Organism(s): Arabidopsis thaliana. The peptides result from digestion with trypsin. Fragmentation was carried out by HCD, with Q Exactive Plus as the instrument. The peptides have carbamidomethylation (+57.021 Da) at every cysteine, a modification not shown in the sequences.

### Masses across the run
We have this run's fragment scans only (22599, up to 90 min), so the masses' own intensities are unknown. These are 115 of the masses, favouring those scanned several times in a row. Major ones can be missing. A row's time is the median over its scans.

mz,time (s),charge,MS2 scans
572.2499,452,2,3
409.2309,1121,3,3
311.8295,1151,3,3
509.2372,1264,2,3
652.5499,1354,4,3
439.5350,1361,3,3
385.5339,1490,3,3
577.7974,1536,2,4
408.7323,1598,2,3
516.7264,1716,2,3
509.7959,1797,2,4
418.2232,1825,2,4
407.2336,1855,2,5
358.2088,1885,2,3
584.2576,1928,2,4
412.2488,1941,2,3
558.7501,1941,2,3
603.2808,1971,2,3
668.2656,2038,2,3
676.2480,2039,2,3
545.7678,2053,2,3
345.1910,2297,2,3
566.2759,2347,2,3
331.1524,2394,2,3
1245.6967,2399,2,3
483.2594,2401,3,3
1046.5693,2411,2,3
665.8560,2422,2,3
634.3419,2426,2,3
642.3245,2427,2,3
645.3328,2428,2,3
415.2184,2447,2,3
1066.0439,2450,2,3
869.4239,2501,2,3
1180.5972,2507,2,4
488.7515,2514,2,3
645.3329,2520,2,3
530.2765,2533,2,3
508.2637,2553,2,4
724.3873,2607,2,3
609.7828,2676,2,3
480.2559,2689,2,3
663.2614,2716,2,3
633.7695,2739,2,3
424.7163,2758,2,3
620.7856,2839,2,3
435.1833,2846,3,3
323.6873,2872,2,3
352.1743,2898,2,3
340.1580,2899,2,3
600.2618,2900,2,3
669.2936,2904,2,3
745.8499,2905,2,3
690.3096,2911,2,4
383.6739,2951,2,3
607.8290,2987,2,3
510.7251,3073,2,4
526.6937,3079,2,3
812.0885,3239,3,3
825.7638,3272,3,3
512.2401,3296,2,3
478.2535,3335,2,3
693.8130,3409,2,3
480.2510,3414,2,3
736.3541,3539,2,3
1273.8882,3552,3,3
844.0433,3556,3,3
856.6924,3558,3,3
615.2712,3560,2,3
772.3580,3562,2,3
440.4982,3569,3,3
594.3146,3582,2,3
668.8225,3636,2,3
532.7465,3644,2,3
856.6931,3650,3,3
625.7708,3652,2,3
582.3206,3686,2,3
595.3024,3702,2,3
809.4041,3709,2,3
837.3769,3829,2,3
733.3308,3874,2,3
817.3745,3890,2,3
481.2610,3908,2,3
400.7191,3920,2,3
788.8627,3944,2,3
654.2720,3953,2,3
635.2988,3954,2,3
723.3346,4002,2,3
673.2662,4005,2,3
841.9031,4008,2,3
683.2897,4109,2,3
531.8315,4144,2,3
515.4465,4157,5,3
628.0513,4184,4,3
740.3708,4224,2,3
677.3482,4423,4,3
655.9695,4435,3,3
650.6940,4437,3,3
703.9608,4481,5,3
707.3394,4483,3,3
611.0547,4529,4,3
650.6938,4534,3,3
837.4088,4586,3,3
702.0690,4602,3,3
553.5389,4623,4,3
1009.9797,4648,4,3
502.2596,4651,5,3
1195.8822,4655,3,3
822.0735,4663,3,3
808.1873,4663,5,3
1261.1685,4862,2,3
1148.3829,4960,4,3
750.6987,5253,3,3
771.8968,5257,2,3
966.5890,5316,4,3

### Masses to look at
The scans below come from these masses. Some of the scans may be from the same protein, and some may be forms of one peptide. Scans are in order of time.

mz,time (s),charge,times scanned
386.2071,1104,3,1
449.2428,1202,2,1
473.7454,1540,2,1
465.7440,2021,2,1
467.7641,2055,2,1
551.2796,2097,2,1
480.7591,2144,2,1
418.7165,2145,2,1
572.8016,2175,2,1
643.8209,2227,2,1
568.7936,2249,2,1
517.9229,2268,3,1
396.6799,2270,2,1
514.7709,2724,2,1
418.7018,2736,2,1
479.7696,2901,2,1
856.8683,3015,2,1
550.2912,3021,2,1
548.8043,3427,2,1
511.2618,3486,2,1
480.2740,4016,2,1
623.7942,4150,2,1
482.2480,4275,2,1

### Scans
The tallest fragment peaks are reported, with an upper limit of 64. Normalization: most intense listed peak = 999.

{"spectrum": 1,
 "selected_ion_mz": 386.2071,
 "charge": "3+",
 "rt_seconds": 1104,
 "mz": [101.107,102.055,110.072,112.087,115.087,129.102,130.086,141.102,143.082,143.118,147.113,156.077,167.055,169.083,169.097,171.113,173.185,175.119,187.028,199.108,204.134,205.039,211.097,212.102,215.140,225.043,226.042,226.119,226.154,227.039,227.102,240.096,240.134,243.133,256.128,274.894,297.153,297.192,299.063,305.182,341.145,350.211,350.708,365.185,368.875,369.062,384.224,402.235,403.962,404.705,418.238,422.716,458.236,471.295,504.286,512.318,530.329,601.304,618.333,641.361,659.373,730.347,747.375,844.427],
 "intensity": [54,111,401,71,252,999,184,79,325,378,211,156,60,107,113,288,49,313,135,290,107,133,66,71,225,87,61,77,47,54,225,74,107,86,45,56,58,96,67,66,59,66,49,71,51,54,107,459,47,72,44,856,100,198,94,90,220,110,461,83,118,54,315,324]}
Proposed peptide: VAAAPENSNKR
How sure: firm, 99%
Alternative assignments: n/a
From: Pectinesterase/pectinesterase inhibitor 3 (PME3, O49006)
Explained peaks:
  175.119 y_1
  504.286 y_4
  618.333 y_5
  747.375 y_6
  844.427 y_7
  422.716 y_7^2+
  458.236 y_8^2+
  171.113 b_2
  601.304 y_5-NH3
  730.347 y_6-NH3
  365.185 y_6-H2O^2+
  143.118 a_2
  240.134 internal AAP
  341.145 internal PEN
  101.107 imm(K)
  102.055 imm(E)
  112.087 imm(R-NH3)

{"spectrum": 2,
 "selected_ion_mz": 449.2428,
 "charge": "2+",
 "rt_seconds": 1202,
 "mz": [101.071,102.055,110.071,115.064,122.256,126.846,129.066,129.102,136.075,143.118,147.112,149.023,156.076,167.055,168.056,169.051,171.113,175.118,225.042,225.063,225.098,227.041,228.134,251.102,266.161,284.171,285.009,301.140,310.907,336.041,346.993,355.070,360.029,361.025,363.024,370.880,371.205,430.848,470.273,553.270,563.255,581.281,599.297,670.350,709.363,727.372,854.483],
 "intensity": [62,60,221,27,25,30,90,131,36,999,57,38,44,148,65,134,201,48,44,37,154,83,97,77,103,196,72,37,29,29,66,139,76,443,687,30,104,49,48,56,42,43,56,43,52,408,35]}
Proposed peptide: AVGAEVSHK
How sure: firm, 99%
Alternative assignments: n/a
From: Mitochondrial outer membrane protein porin 1 (VDAC1, Q9SRH5)
Explained peaks:
  147.112 y_1
  284.171 y_2
  371.205 y_3
  470.273 y_4
  670.350 y_6
  727.372 y_7
  171.113 b_2
  228.134 b_3
  129.102 y_1-H2O
  266.161 y_2-H2O
  709.363 y_7-H2O
  143.118 a_2
  101.071 internal GA-CO
  129.066 internal GA
  225.098 internal SH
  102.055 imm(E)
  110.071 imm(H)

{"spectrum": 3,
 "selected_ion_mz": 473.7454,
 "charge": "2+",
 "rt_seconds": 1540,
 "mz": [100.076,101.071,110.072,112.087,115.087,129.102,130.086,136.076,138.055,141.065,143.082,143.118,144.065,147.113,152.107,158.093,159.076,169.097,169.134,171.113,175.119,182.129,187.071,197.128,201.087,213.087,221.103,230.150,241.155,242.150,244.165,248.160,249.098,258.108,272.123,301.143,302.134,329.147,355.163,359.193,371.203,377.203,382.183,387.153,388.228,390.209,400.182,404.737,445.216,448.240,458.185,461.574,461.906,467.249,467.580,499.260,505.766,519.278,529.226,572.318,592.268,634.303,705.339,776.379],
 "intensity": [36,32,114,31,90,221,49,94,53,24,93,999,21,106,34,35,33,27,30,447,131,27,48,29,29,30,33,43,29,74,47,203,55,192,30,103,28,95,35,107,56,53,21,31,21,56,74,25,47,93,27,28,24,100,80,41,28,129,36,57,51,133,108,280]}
Proposed peptide: AVAADAAETK
How sure: firm, 99%
Alternative assignments: n/a
From: Fructose-1,6-bisphosphatase 1, chloroplastic (CFBP1, P25851)
Explained peaks:
  147.113 y_1
  248.160 y_2
  377.203 y_3
  448.240 y_4
  519.278 y_5
  634.303 y_6
  705.339 y_7
  776.379 y_8
  171.113 b_2
  242.150 b_3
  129.102 y_1-H2O
  130.086 y_1-NH3
  230.150 y_2-H2O
  359.193 y_3-H2O
  143.118 a_2
  115.087 internal AA-CO
  143.082 internal AA
  159.076 internal AD-CO
  187.071 internal AD
  201.087 internal AE
  258.108 internal AAD
  272.123 internal AAE
  302.134 internal AET
  329.147 internal AADA
  387.153 internal DAAE

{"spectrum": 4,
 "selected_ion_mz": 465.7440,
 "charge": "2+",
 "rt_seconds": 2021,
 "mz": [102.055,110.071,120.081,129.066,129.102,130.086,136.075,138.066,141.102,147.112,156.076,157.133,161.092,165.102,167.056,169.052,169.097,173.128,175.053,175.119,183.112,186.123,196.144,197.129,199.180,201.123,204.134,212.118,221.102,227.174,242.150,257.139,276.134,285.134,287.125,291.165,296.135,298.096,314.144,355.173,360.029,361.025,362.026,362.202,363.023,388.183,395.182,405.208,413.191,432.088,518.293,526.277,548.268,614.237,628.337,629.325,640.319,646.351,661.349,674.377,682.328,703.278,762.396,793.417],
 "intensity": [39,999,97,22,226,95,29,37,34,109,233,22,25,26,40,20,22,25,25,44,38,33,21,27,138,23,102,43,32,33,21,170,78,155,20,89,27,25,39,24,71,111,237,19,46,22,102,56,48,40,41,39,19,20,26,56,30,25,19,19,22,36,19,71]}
Proposed peptide: HFQLNSGK
How sure: firm, 99%
Alternative assignments: n/a
From: Germin-like protein subfamily 3 member 3 (GER3, P94072)
Explained peaks:
  147.112 y_1
  204.134 y_2
  291.165 y_3
  405.208 y_4
  518.293 y_5
  646.351 y_6
  793.417 y_7
  285.134 b_2
  413.191 b_3
  526.277 b_4
  640.319 b_5
  129.102 y_1-H2O
  130.086 y_1-NH3
  186.123 y_2-H2O
  388.183 y_4-NH3
  628.337 y_6-H2O
  629.325 y_6-NH3
  395.182 b_3-H2O
  355.173 b_6-H2O^2+
  257.139 a_2
  242.150 internal QL
  276.134 internal FQ
  110.071 imm(H)
  120.081 imm(F)

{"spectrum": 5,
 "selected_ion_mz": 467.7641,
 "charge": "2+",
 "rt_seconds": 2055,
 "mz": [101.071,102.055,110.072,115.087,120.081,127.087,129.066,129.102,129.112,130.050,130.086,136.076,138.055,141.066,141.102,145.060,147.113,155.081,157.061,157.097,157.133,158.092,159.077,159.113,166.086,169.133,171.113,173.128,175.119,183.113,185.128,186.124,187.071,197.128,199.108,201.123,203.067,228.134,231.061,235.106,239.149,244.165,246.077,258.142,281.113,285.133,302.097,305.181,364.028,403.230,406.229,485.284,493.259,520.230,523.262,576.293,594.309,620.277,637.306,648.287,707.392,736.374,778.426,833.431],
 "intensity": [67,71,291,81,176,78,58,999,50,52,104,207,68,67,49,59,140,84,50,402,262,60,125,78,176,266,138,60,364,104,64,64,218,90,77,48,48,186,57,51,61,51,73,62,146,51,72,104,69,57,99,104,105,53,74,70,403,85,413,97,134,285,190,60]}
Proposed peptide: GVAITSTGTK
How sure: firm, 99%
Alternative assignments: n/a
From: Mitochondrial outer membrane protein porin 1 (VDAC1, Q9SRH5)
Explained peaks:
  147.113 y_1
  305.181 y_3
  406.229 y_4
  493.259 y_5
  594.309 y_6
  707.392 y_7
  778.426 y_8
  157.097 b_2
  228.134 b_3
  130.086 y_1-NH3
  576.293 y_6-H2O
  129.102 a_2

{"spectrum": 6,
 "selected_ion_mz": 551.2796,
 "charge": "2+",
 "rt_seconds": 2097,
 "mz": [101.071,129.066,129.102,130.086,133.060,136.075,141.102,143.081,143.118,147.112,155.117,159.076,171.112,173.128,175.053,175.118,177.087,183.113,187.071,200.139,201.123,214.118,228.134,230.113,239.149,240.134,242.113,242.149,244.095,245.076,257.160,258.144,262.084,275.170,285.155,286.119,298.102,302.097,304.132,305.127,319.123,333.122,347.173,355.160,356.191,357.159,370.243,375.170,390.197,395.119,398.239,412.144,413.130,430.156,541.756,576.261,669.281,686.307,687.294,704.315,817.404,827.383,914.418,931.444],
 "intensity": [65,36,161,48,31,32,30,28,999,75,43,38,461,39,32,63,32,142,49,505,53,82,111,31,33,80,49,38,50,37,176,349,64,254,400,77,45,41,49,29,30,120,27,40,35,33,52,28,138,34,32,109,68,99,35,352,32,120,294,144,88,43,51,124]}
Proposed peptide: AVNIQGEDQK
How sure: firm, 99%
Alternative assignments: n/a
From: Fructose-1,6-bisphosphatase 1, chloroplastic (CFBP1, P25851)
Explained peaks:
  147.112 y_1
  275.170 y_2
  390.197 y_3
  576.261 y_5
  704.315 y_6
  817.404 y_7
  931.444 y_8
  171.112 b_2
  285.155 b_3
  398.239 b_4
  827.383 b_8
  129.102 y_1-H2O
  130.086 y_1-NH3
  258.144 y_2-NH3
  686.307 y_6-H2O
  687.294 y_6-NH3
  914.418 y_8-NH3
  143.118 a_2
  257.160 a_3
  370.243 a_4
  159.076 internal GE-CO
  187.071 internal GE
  200.139 internal NI-CO
  214.118 internal VN
  228.134 internal NI
  242.149 internal IQ
  245.076 internal ED
  302.097 internal GED
  356.191 internal NIQ
  430.156 internal QGED
  101.071 imm(Q)

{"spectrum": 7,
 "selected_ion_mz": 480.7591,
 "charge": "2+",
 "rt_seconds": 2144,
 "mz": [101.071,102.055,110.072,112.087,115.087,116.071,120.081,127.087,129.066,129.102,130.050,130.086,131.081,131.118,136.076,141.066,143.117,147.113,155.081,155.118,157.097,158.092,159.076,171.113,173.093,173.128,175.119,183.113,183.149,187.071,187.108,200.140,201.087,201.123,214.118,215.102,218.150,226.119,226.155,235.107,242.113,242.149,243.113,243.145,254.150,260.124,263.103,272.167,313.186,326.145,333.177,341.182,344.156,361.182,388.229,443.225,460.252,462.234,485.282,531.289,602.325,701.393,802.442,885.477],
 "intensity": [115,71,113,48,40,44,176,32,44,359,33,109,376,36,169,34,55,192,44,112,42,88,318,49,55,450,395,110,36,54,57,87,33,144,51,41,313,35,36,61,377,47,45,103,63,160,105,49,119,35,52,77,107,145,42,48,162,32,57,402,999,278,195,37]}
Proposed peptide: SATVAAVGER
How sure: firm, 99%
Alternative assignments: n/a
From: Pectinesterase/pectinesterase inhibitor 3 (PME3, O49006) (or a close relative)
Explained peaks:
  175.119 y_1
  361.182 y_3
  460.252 y_4
  531.289 y_5
  602.325 y_6
  701.393 y_7
  802.442 y_8
  159.076 b_2
  260.124 b_3
  158.092 y_1-NH3
  344.156 y_3-NH3
  443.225 y_4-NH3
  141.066 b_2-H2O
  242.113 b_3-H2O
  341.182 b_4-H2O
  131.081 a_2
  129.102 internal VG-CO
  143.117 internal VA-CO
  155.081 internal AT-H2O
  157.097 internal VG
  171.113 internal VA
  173.093 internal AT
  173.128 internal TV-CO
  183.113 internal TV-H2O
  187.071 internal GE
  201.123 internal TV
  242.149 internal VAA
  102.055 imm(E)
  112.087 imm(R-NH3)

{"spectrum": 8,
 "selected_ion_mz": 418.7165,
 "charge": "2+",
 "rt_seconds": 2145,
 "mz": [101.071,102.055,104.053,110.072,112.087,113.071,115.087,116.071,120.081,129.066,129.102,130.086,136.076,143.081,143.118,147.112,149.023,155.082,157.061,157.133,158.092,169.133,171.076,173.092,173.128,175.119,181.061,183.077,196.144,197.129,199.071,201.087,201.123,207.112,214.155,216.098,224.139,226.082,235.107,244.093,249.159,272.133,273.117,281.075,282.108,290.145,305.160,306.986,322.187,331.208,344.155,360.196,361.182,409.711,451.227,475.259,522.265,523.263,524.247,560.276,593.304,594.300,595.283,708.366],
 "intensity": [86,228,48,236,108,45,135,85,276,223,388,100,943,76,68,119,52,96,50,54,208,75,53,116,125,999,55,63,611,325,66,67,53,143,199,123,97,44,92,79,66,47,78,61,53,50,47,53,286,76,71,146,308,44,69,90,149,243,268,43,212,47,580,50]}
Proposed peptide: QIAYADR
How sure: firm, 99%
Alternative assignments: n/a
From: CobW C-terminal domain-containing protein (At1g80480, A0A654ESB2)
Explained peaks:
  175.119 y_1
  290.145 y_2
  361.182 y_3
  524.247 y_4
  595.283 y_5
  708.366 y_6
  158.092 y_1-NH3
  272.133 y_2-H2O
  273.117 y_2-NH3
  344.155 y_3-NH3
  224.139 b_2-H2O
  101.071 a_1
  214.155 a_2
  409.711 precursor-H2O^2+
  112.087 imm(R-NH3)
  136.076 imm(Y)

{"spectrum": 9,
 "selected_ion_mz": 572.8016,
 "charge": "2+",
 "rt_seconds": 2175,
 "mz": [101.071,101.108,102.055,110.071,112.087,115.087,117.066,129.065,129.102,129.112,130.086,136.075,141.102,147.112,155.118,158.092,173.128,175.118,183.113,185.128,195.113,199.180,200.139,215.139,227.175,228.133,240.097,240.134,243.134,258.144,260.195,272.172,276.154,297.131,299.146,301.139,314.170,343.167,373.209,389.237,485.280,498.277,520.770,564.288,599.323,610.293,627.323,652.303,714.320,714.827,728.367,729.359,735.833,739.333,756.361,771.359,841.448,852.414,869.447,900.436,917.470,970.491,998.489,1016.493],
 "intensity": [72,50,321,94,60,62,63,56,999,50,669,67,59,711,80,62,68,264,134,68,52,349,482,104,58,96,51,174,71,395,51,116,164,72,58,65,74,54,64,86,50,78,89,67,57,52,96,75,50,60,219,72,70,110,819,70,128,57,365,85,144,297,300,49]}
Proposed peptide: NLNREELEK
How sure: firm, 99%
Alternative assignments: n/a
From: CobW C-terminal domain-containing protein (At1g80480, A0A654ESB2)
Explained peaks:
  147.112 y_1
  276.154 y_2
  389.237 y_3
  917.470 y_7
  228.133 b_2
  498.277 b_4
  627.323 b_5
  756.361 b_6
  869.447 b_7
  998.489 b_8
  129.102 y_1-H2O
  130.086 y_1-NH3
  258.144 y_2-H2O
  900.436 y_7-NH3
  610.293 b_5-NH3
  739.333 b_6-NH3
  852.414 b_7-NH3
  200.139 a_2
  599.323 a_5
  728.367 a_6
  841.448 a_7
  970.491 a_8
  564.288 precursor-NH3^2+
  215.139 internal EL-CO
  243.134 internal EL
  101.108 imm(K)
  102.055 imm(E)
  112.087 imm(R-NH3)
  129.112 imm(R)

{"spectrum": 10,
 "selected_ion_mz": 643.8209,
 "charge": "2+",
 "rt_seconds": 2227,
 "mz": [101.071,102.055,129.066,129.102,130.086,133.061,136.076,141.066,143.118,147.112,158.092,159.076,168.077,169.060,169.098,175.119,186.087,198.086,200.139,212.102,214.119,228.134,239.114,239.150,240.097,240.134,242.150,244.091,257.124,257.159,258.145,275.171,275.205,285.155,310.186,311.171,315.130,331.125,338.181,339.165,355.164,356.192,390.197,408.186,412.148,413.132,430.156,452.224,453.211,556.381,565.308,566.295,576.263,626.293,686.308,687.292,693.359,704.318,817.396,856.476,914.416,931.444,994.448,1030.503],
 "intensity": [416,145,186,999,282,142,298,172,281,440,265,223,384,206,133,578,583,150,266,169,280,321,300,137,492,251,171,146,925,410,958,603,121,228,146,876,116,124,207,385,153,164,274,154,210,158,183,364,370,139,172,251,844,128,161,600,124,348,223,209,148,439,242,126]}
Against scan 6, this peptide measures about 185.08 Da heavier. Shared peaks include that scan's y_1, y_2, y_3, y_5, y_6, y_7 and y_8. Shifted by that mass: that scan's b_2 to 356.192 (b_4 here).
Proposed peptide: QGAVNIQGEDQK
How sure: firm, 99%
Alternative assignments: n/a
From: Fructose-1,6-bisphosphatase 1, chloroplastic (CFBP1, P25851)
Explained peaks:
  147.112 y_1
  275.171 y_2
  390.197 y_3
  576.263 y_5
  704.318 y_6
  817.396 y_7
  931.444 y_8
  186.087 b_2
  257.124 b_3
  356.192 b_4
  129.102 y_1-H2O
  130.086 y_1-NH3
  257.159 y_2-H2O
  258.145 y_2-NH3
  686.308 y_6-H2O
  687.292 y_6-NH3
  914.416 y_8-NH3
  168.077 b_2-H2O
  169.060 b_2-NH3
  239.114 b_3-H2O
  240.097 b_3-NH3
  338.181 b_4-H2O
  339.165 b_4-NH3
  452.224 b_5-H2O
  453.211 b_5-NH3
  565.308 b_6-H2O
  566.295 b_6-NH3
  994.448 b_10-H2O
  101.071 a_1
  158.092 a_2
  129.066 internal GA
  200.139 internal NI-CO
  214.119 internal VN
  228.134 internal NI
  242.150 internal IQ
  244.091 internal DQ
  285.155 internal AVN
  315.130 internal QGE
  430.156 internal QGED
  102.055 imm(E)

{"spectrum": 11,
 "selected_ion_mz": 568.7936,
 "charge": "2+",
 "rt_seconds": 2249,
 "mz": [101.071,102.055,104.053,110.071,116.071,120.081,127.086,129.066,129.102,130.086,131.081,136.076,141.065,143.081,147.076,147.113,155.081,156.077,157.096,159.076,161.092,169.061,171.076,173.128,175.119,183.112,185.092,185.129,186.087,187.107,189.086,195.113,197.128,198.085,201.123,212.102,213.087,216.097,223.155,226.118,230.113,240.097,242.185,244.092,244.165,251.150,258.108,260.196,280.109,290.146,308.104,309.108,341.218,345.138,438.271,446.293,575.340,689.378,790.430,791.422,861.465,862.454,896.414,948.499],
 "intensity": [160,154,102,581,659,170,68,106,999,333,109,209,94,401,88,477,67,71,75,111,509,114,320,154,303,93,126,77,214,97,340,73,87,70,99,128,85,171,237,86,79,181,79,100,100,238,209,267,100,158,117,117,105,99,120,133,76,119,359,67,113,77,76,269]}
Proposed peptide: STSATNESVLK
How sure: firm, 99%
Alternative assignments: n/a
From: Pyruvate kinase (At2g36580, Q9SJQ0)
Explained peaks:
  147.113 y_1
  260.196 y_2
  446.293 y_4
  575.340 y_5
  689.378 y_6
  790.430 y_7
  861.465 y_8
  948.499 y_9
  189.086 b_2
  129.102 y_1-H2O
  130.086 y_1-NH3
  242.185 y_2-H2O
  171.076 b_2-H2O
  258.108 b_3-H2O
  161.092 a_2
  345.138 internal TNE
  102.055 imm(E)

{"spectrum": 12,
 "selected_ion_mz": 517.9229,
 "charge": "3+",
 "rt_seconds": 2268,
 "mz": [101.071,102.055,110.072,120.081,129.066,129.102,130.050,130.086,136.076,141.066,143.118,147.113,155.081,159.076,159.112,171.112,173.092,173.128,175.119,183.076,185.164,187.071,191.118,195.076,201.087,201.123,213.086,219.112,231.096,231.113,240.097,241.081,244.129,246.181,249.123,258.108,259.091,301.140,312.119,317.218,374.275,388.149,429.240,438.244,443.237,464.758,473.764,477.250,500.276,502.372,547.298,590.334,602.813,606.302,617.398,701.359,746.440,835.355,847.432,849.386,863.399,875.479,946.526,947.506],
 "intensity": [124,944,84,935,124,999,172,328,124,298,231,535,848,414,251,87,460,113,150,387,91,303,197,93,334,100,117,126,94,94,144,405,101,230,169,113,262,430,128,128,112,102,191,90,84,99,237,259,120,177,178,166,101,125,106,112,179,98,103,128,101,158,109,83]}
Proposed peptide: EAEEFAEEDKKVK
How sure: firm, 99%
Alternative assignments: n/a
From: Heat shock 70 kDa protein BIP2 (BIP2, Q39043) (or a close relative)
Explained peaks:
  147.113 y_1
  246.181 y_2
  374.275 y_3
  502.372 y_4
  617.398 y_5
  746.440 y_6
  875.479 y_7
  438.244 y_7^2+
  946.526 y_8
  473.764 y_8^2+
  547.298 y_9^2+
  201.087 b_2
  129.102 y_1-H2O
  130.086 y_1-NH3
  429.240 y_7-H2O^2+
  464.758 y_8-H2O^2+
  602.813 y_10-H2O^2+
  183.076 b_2-H2O
  312.119 b_3-H2O
  102.055 a_1
  173.092 a_2
  191.118 internal FA-CO
  219.112 internal FA
  231.096 internal EE-CO
  241.081 internal EE-H2O
  244.129 internal DK
  259.091 internal EE
  120.081 imm(F)

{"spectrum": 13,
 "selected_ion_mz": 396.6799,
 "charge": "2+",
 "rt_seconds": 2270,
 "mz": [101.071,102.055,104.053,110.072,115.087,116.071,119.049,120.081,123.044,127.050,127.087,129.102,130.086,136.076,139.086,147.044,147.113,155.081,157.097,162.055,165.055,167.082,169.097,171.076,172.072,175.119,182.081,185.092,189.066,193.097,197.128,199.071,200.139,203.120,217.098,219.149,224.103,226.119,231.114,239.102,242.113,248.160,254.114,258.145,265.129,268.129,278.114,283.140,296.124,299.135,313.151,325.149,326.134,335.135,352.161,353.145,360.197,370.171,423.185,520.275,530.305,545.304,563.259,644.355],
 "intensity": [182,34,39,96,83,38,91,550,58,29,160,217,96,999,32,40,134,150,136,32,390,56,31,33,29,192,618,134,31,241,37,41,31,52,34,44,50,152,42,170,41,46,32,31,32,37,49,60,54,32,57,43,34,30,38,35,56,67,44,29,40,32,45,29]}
Proposed peptide: GPQSPSGY
How sure: firm, 99%
Alternative assignments: n/a
From: Germin-like protein subfamily 3 member 3 (GER3, P94072)
Explained peaks:
  182.081 y_1
  239.102 y_2
  326.134 y_3
  423.185 y_4
  155.081 b_2
  283.140 b_3
  370.171 b_4
  265.129 b_3-H2O
  352.161 b_4-H2O
  353.145 b_4-NH3
  127.087 a_2
  224.103 internal PSG-H2O
  242.113 internal PSG
  313.151 internal PQS
  101.071 imm(Q)
  136.076 imm(Y)

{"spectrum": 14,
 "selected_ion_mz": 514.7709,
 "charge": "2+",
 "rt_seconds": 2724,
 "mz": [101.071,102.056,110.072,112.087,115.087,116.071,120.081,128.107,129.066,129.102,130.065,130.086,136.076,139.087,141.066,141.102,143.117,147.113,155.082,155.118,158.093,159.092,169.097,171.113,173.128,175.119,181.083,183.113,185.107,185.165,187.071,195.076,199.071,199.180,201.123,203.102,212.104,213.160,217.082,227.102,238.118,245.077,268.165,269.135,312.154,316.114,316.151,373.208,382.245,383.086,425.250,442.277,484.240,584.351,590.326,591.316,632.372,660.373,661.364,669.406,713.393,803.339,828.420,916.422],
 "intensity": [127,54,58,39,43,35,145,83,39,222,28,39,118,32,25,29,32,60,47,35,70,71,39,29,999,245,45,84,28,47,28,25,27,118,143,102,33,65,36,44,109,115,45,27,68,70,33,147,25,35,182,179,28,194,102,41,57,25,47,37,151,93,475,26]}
Proposed peptide: TVDEAAPGLR
How sure: firm, 99%
Alternative assignments: n/a
From: Mitochondrial outer membrane protein porin 1 (VDAC1, Q9SRH5)
Explained peaks:
  175.119 y_1
  442.277 y_4
  584.351 y_6
  713.393 y_7
  828.420 y_8
  201.123 b_2
  316.151 b_3
  158.093 y_1-NH3
  425.250 y_4-NH3
  183.113 b_2-H2O
  173.128 a_2
  141.102 internal AP-CO
  143.117 internal GL-CO
  155.082 internal PG
  169.097 internal AP
  171.113 internal GL
  217.082 internal DE-CO
  245.077 internal DE
  268.165 internal PGL
  316.114 internal DEA
  102.056 imm(E)
  112.087 imm(R-NH3)

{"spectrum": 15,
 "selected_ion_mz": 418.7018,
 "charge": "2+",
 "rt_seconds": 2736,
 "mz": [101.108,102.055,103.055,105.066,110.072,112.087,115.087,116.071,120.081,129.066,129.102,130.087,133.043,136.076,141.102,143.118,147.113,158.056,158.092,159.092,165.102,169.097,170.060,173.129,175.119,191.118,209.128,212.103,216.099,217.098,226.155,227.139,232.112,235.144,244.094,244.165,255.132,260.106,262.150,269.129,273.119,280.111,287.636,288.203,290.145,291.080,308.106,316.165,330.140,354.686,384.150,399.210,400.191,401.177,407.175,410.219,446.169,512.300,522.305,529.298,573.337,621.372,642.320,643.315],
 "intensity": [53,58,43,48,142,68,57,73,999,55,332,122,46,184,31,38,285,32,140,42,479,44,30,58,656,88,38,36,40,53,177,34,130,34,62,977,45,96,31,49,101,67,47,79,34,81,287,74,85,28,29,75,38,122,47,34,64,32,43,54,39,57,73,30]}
Proposed peptide: FCVADPK
How sure: good, 90%
Alternative assignments: n/a
From: Germin-like protein subfamily 3 member 3 (GER3, P94072)
Explained peaks:
  147.113 y_1
  244.165 y_2
  529.298 y_5
  308.106 b_2
  407.175 b_3
  129.102 y_1-H2O
  130.087 y_1-NH3
  226.155 y_2-H2O
  227.139 y_2-NH3
  280.111 a_2
  446.169 internal CVAD
  101.108 imm(K)
  120.081 imm(F)
  133.043 imm(C(cam))

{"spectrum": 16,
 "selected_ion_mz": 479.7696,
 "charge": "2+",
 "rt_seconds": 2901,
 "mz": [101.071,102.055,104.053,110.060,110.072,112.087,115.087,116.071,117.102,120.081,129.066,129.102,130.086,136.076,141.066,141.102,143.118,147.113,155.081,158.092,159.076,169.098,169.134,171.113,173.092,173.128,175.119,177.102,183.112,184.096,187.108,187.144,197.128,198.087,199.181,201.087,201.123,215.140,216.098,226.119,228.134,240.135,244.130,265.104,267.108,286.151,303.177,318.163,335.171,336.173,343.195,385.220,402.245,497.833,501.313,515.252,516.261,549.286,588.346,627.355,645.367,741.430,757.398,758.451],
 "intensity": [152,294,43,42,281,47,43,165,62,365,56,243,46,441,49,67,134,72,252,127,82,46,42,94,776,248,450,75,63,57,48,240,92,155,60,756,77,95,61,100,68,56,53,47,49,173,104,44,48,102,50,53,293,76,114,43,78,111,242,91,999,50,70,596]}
Proposed peptide: AELGSVVQR
How sure: firm, 99%
Alternative assignments: n/a
From: CobW C-terminal domain-containing protein (At1g80480, A0A654ESB2)
Explained peaks:
  175.119 y_1
  303.177 y_2
  402.245 y_3
  501.313 y_4
  588.346 y_5
  645.367 y_6
  758.451 y_7
  201.087 b_2
  158.092 y_1-NH3
  286.151 y_2-NH3
  385.220 y_3-NH3
  627.355 y_6-H2O
  741.430 y_7-NH3
  173.092 a_2
  143.118 internal LG-CO
  169.098 internal SV-H2O
  171.113 internal LG
  187.108 internal SV
  226.119 internal GSV-H2O
  228.134 internal VQ
  244.130 internal GSV
  343.195 internal GSVV
  101.071 imm(Q)
  102.055 imm(E)
  112.087 imm(R-NH3)

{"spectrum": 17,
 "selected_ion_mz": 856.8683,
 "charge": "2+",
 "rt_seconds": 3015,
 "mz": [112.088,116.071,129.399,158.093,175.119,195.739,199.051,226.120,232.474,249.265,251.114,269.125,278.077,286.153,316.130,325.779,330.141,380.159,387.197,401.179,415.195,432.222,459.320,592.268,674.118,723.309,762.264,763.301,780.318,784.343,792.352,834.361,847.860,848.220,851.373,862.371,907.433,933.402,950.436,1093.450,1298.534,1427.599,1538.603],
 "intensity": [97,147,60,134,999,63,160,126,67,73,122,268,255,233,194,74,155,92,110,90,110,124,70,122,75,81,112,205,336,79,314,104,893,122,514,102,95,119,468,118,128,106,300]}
Proposed peptide: no peptide assigned

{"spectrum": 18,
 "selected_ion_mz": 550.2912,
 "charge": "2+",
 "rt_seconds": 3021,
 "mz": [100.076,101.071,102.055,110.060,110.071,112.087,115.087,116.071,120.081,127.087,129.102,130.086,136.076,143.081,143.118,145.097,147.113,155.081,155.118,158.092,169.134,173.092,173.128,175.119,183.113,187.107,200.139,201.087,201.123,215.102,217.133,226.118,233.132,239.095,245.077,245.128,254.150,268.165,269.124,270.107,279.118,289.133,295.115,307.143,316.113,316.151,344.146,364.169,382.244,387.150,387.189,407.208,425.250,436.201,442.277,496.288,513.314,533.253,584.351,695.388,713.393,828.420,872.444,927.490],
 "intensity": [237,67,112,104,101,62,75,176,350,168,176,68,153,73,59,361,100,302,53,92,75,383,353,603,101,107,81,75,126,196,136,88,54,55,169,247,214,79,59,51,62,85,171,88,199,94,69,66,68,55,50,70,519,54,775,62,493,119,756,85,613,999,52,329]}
Compared with scan 14, the neutral mass is about 71.04 Da heavier. Recurring here: that scan's y_1, y_4, y_6, y_7 and y_8. Moved by the same mass: that scan's b_3 to 387.189 (b_4 here).
Proposed peptide: ATVDEAAPGLR
How sure: firm, 99%
Alternative assignments: n/a
From: Mitochondrial outer membrane protein porin 1 (VDAC1, Q9SRH5)
Explained peaks:
  175.119 y_1
  442.277 y_4
  513.314 y_5
  584.351 y_6
  713.393 y_7
  828.420 y_8
  927.490 y_9
  173.092 b_2
  387.189 b_4
  158.092 y_1-NH3
  425.250 y_4-NH3
  496.288 y_5-NH3
  695.388 y_7-H2O
  155.081 b_2-H2O
  254.150 b_3-H2O
  145.097 a_2
  115.087 internal AA-CO
  143.081 internal AA
  173.128 internal TV-CO
  183.113 internal TV-H2O
  187.107 internal VD-CO
  201.087 internal EA
  201.123 internal TV
  215.102 internal VD
  226.118 internal APG
  245.077 internal DE
  268.165 internal PGL
  316.113 internal DEA
  316.151 internal TVD
  344.146 internal VDE
  387.150 internal DEAA
  102.055 imm(E)
  112.087 imm(R-NH3)

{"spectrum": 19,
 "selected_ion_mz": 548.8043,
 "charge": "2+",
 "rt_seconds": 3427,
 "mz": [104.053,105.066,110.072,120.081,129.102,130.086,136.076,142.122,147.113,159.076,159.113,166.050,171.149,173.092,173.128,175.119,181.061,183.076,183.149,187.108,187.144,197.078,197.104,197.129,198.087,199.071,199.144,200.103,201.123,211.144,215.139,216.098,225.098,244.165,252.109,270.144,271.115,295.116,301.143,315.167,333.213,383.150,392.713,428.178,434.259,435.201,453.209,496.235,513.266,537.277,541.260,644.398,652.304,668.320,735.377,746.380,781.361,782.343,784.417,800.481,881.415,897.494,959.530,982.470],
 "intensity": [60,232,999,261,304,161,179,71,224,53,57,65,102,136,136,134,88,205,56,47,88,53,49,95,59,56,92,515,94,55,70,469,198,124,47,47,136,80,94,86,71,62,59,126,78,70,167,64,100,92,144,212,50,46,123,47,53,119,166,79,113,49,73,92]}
Proposed peptide: HSLDPLTSVK
How sure: firm, 99%
Alternative assignments: n/a
From: Mitochondrial outer membrane protein porin 1 (VDAC1, Q9SRH5)
Explained peaks:
  147.113 y_1
  333.213 y_3
  434.259 y_4
  644.398 y_6
  225.098 b_2
  453.209 b_4
  129.102 y_1-H2O
  130.086 y_1-NH3
  435.201 b_4-H2O
  746.380 b_7-H2O
  197.104 a_2
  110.072 imm(H)

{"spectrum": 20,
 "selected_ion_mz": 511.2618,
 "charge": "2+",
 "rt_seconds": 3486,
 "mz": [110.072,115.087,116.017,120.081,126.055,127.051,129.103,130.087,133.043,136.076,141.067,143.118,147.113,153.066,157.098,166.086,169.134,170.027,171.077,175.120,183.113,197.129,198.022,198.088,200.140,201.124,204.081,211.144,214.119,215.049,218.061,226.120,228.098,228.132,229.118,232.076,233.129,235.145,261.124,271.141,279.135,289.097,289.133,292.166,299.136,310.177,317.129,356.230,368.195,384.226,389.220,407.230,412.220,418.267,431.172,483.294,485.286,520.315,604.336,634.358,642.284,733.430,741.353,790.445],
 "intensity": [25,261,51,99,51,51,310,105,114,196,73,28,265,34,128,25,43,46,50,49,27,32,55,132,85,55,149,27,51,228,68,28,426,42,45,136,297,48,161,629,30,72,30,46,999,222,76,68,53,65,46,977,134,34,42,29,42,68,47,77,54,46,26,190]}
Proposed peptide: ACGVNIPYK
How sure: firm, 99%
Alternative assignments: n/a
From: Non-specific lipid-transfer protein 1 (LTP1, Q42589)
Explained peaks:
  147.113 y_1
  310.177 y_2
  407.230 y_3
  520.315 y_4
  634.358 y_5
  733.430 y_6
  790.445 y_7
  232.076 b_2
  289.097 b_3
  129.103 y_1-H2O
  130.087 y_1-NH3
  292.166 y_2-H2O
  389.220 y_3-H2O
  204.081 a_2
  271.141 internal GVN
  317.129 internal CGV
  384.226 internal GVNI
  431.172 internal CGVN
  133.043 imm(C(cam))
  136.076 imm(Y)

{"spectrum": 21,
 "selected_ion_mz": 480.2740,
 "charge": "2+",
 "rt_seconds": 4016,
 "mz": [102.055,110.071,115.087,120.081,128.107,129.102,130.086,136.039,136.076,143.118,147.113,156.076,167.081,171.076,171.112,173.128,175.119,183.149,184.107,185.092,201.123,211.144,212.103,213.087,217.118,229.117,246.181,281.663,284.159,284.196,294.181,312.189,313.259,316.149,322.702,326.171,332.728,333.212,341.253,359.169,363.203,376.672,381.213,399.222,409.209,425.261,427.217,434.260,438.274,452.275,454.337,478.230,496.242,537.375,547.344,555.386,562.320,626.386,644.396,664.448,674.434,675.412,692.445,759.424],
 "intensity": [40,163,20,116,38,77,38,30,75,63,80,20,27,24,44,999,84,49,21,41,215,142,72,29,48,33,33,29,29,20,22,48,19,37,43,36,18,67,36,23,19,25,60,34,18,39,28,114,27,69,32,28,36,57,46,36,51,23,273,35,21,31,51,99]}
Relative to scan 19, the neutral mass is about 137.06 Da lighter. The peaks in common include scan 19's y_1, y_3, y_4 and y_6. Shifted by that mass: scan 19's b_4 to 316.149 (b_3 here).
Proposed peptide: SLDPLTSVK
How sure: firm, 99%
Alternative assignments: n/a
From: Mitochondrial outer membrane protein porin 1 (VDAC1, Q9SRH5)
Explained peaks:
  147.113 y_1
  246.181 y_2
  333.212 y_3
  434.260 y_4
  547.344 y_5
  644.396 y_6
  322.702 y_6^2+
  759.424 y_7
  201.123 b_2
  316.149 b_3
  129.102 y_1-H2O
  130.086 y_1-NH3
  626.386 y_6-H2O
  173.128 a_2
  183.149 internal PL-CO
  185.092 internal DP-CO
  211.144 internal PL
  213.087 internal DP
  229.117 internal LD
  294.181 internal PLT-H2O
  312.189 internal PLT
  326.171 internal LDP
  399.222 internal PLTS
  427.217 internal DPLT

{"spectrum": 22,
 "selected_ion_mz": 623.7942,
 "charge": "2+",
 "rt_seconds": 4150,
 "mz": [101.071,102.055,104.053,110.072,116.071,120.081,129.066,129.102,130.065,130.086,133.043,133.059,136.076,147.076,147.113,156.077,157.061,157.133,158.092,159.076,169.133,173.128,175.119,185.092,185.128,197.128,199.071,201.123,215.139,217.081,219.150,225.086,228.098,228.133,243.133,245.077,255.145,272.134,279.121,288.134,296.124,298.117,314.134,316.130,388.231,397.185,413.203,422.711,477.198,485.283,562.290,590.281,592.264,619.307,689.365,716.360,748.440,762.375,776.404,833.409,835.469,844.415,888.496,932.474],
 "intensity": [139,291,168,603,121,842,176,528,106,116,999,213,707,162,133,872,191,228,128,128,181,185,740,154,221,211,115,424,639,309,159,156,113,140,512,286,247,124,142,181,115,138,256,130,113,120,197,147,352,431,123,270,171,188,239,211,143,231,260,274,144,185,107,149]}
Proposed peptide: IECPSYELVH
How sure: tentative, 40%
Alternative assignments: n/a
From: hypothetical protein (AXX17_At1g17890, A0A178W6J0), if the peptide is right
Explained peaks:
  156.077 y_1
  255.145 y_2
  844.415 y_7
  422.711 y_7^2+
  243.133 b_2
  215.139 a_2
  477.198 internal PSYE
  590.281 internal PSYEL
  102.055 imm(E)
  110.072 imm(H)
  133.043 imm(C(cam))
  136.076 imm(Y)

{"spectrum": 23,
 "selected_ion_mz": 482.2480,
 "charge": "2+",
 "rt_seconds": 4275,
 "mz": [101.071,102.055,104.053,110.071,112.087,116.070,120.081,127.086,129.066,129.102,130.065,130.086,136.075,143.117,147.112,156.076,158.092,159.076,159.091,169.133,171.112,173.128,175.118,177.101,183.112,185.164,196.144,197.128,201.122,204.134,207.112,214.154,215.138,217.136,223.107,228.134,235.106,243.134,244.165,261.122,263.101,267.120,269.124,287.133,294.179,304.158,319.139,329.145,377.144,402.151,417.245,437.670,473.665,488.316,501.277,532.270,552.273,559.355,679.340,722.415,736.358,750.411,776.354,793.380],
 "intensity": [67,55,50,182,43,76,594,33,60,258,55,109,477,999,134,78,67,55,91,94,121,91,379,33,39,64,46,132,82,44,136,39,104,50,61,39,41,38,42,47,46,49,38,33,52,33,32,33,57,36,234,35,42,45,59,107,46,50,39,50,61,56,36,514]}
Proposed peptide: GIGGFDLER
How sure: firm, 99%
Alternative assignments: n/a
From: CobW C-terminal domain-containing protein (At1g80480, A0A654ESB2)
Explained peaks:
  175.118 y_1
  304.158 y_2
  417.245 y_3
  532.270 y_4
  679.340 y_5
  736.358 y_6
  793.380 y_7
  171.112 b_2
  228.134 b_3
  158.092 y_1-NH3
  287.133 y_2-NH3
  776.354 y_7-NH3
  143.117 a_2
  215.138 internal LE-CO
  235.106 internal FD-CO
  243.134 internal LE
  263.101 internal FD
  377.144 internal GGFD
  102.055 imm(E)
  112.087 imm(R-NH3)
  120.081 imm(F)

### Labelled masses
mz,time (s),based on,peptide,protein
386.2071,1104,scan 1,VAAAPENSNKR,PME3
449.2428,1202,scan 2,AVGAEVSHK,VDAC1
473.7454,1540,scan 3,AVAADAAETK,CFBP1
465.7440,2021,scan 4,HFQLNSGK,GER3
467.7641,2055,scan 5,GVAITSTGTK,VDAC1
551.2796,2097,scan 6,AVNIQGEDQK,CFBP1
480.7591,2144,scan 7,SATVAAVGER,PME3 (or a close relative)
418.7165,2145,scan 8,QIAYADR,CobW C-terminal domain-containing protein (A0A654ESB2)
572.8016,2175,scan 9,NLNREELEK,CobW C-terminal domain-containing protein (A0A654ESB2)
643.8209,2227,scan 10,QGAVNIQGEDQK,CFBP1
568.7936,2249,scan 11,STSATNESVLK,Pyruvate kinase (Q9SJQ0)
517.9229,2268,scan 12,EAEEFAEEDKKVK,BIP2 (or a close relative)
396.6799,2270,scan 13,GPQSPSGY,GER3
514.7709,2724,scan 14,TVDEAAPGLR,VDAC1
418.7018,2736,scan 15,FCVADPK,GER3
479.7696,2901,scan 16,AELGSVVQR,CobW C-terminal domain-containing protein (A0A654ESB2)
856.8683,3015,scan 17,no label,-
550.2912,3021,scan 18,ATVDEAAPGLR,VDAC1
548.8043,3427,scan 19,HSLDPLTSVK,VDAC1
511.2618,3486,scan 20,ACGVNIPYK,LTP1
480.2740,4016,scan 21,SLDPLTSVK,VDAC1
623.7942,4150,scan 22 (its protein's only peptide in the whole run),IECPSYELVH (only a guess),"hypothetical protein (A0A178W6J0), if the peptide is right (rests on one peptide)"
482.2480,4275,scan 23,GIGGFDLER,CobW C-terminal domain-containing protein (A0A654ESB2)

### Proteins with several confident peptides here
- Scans 1 and 7: 2 peptides of Pectinesterase/pectinesterase inhibitor 3 (PME3, O49006). These scans cover residues 299-309 and 359-368 of its 592 residues. 1 of the peptides could also come from a close relative.
- Scans 2, 5, 14, 18, 19 and 21: 6 peptides of Mitochondrial outer membrane protein porin 1 (VDAC1, Q9SRH5). These scans cover residues 38-47, 81-91, 197-205 and 219-228 of its 276 residues.
- Scans 3, 6 and 10: 3 peptides of Fructose-1,6-bisphosphatase 1, chloroplastic (CFBP1, P25851). These scans cover residues 60-69 and 130-141 of its 417 residues.
- Scans 4, 13 and 15: 3 peptides of Germin-like protein subfamily 3 member 3 (GER3, P94072). These scans cover residues 25-39 and 149-156 of its 211 residues.
- Scans 8, 9, 16 and 23: 4 peptides of CobW C-terminal domain-containing protein (At1g80480, A0A654ESB2). These scans cover residues 239-245, 257-265, 290-298 and 429-437 of its 444 residues.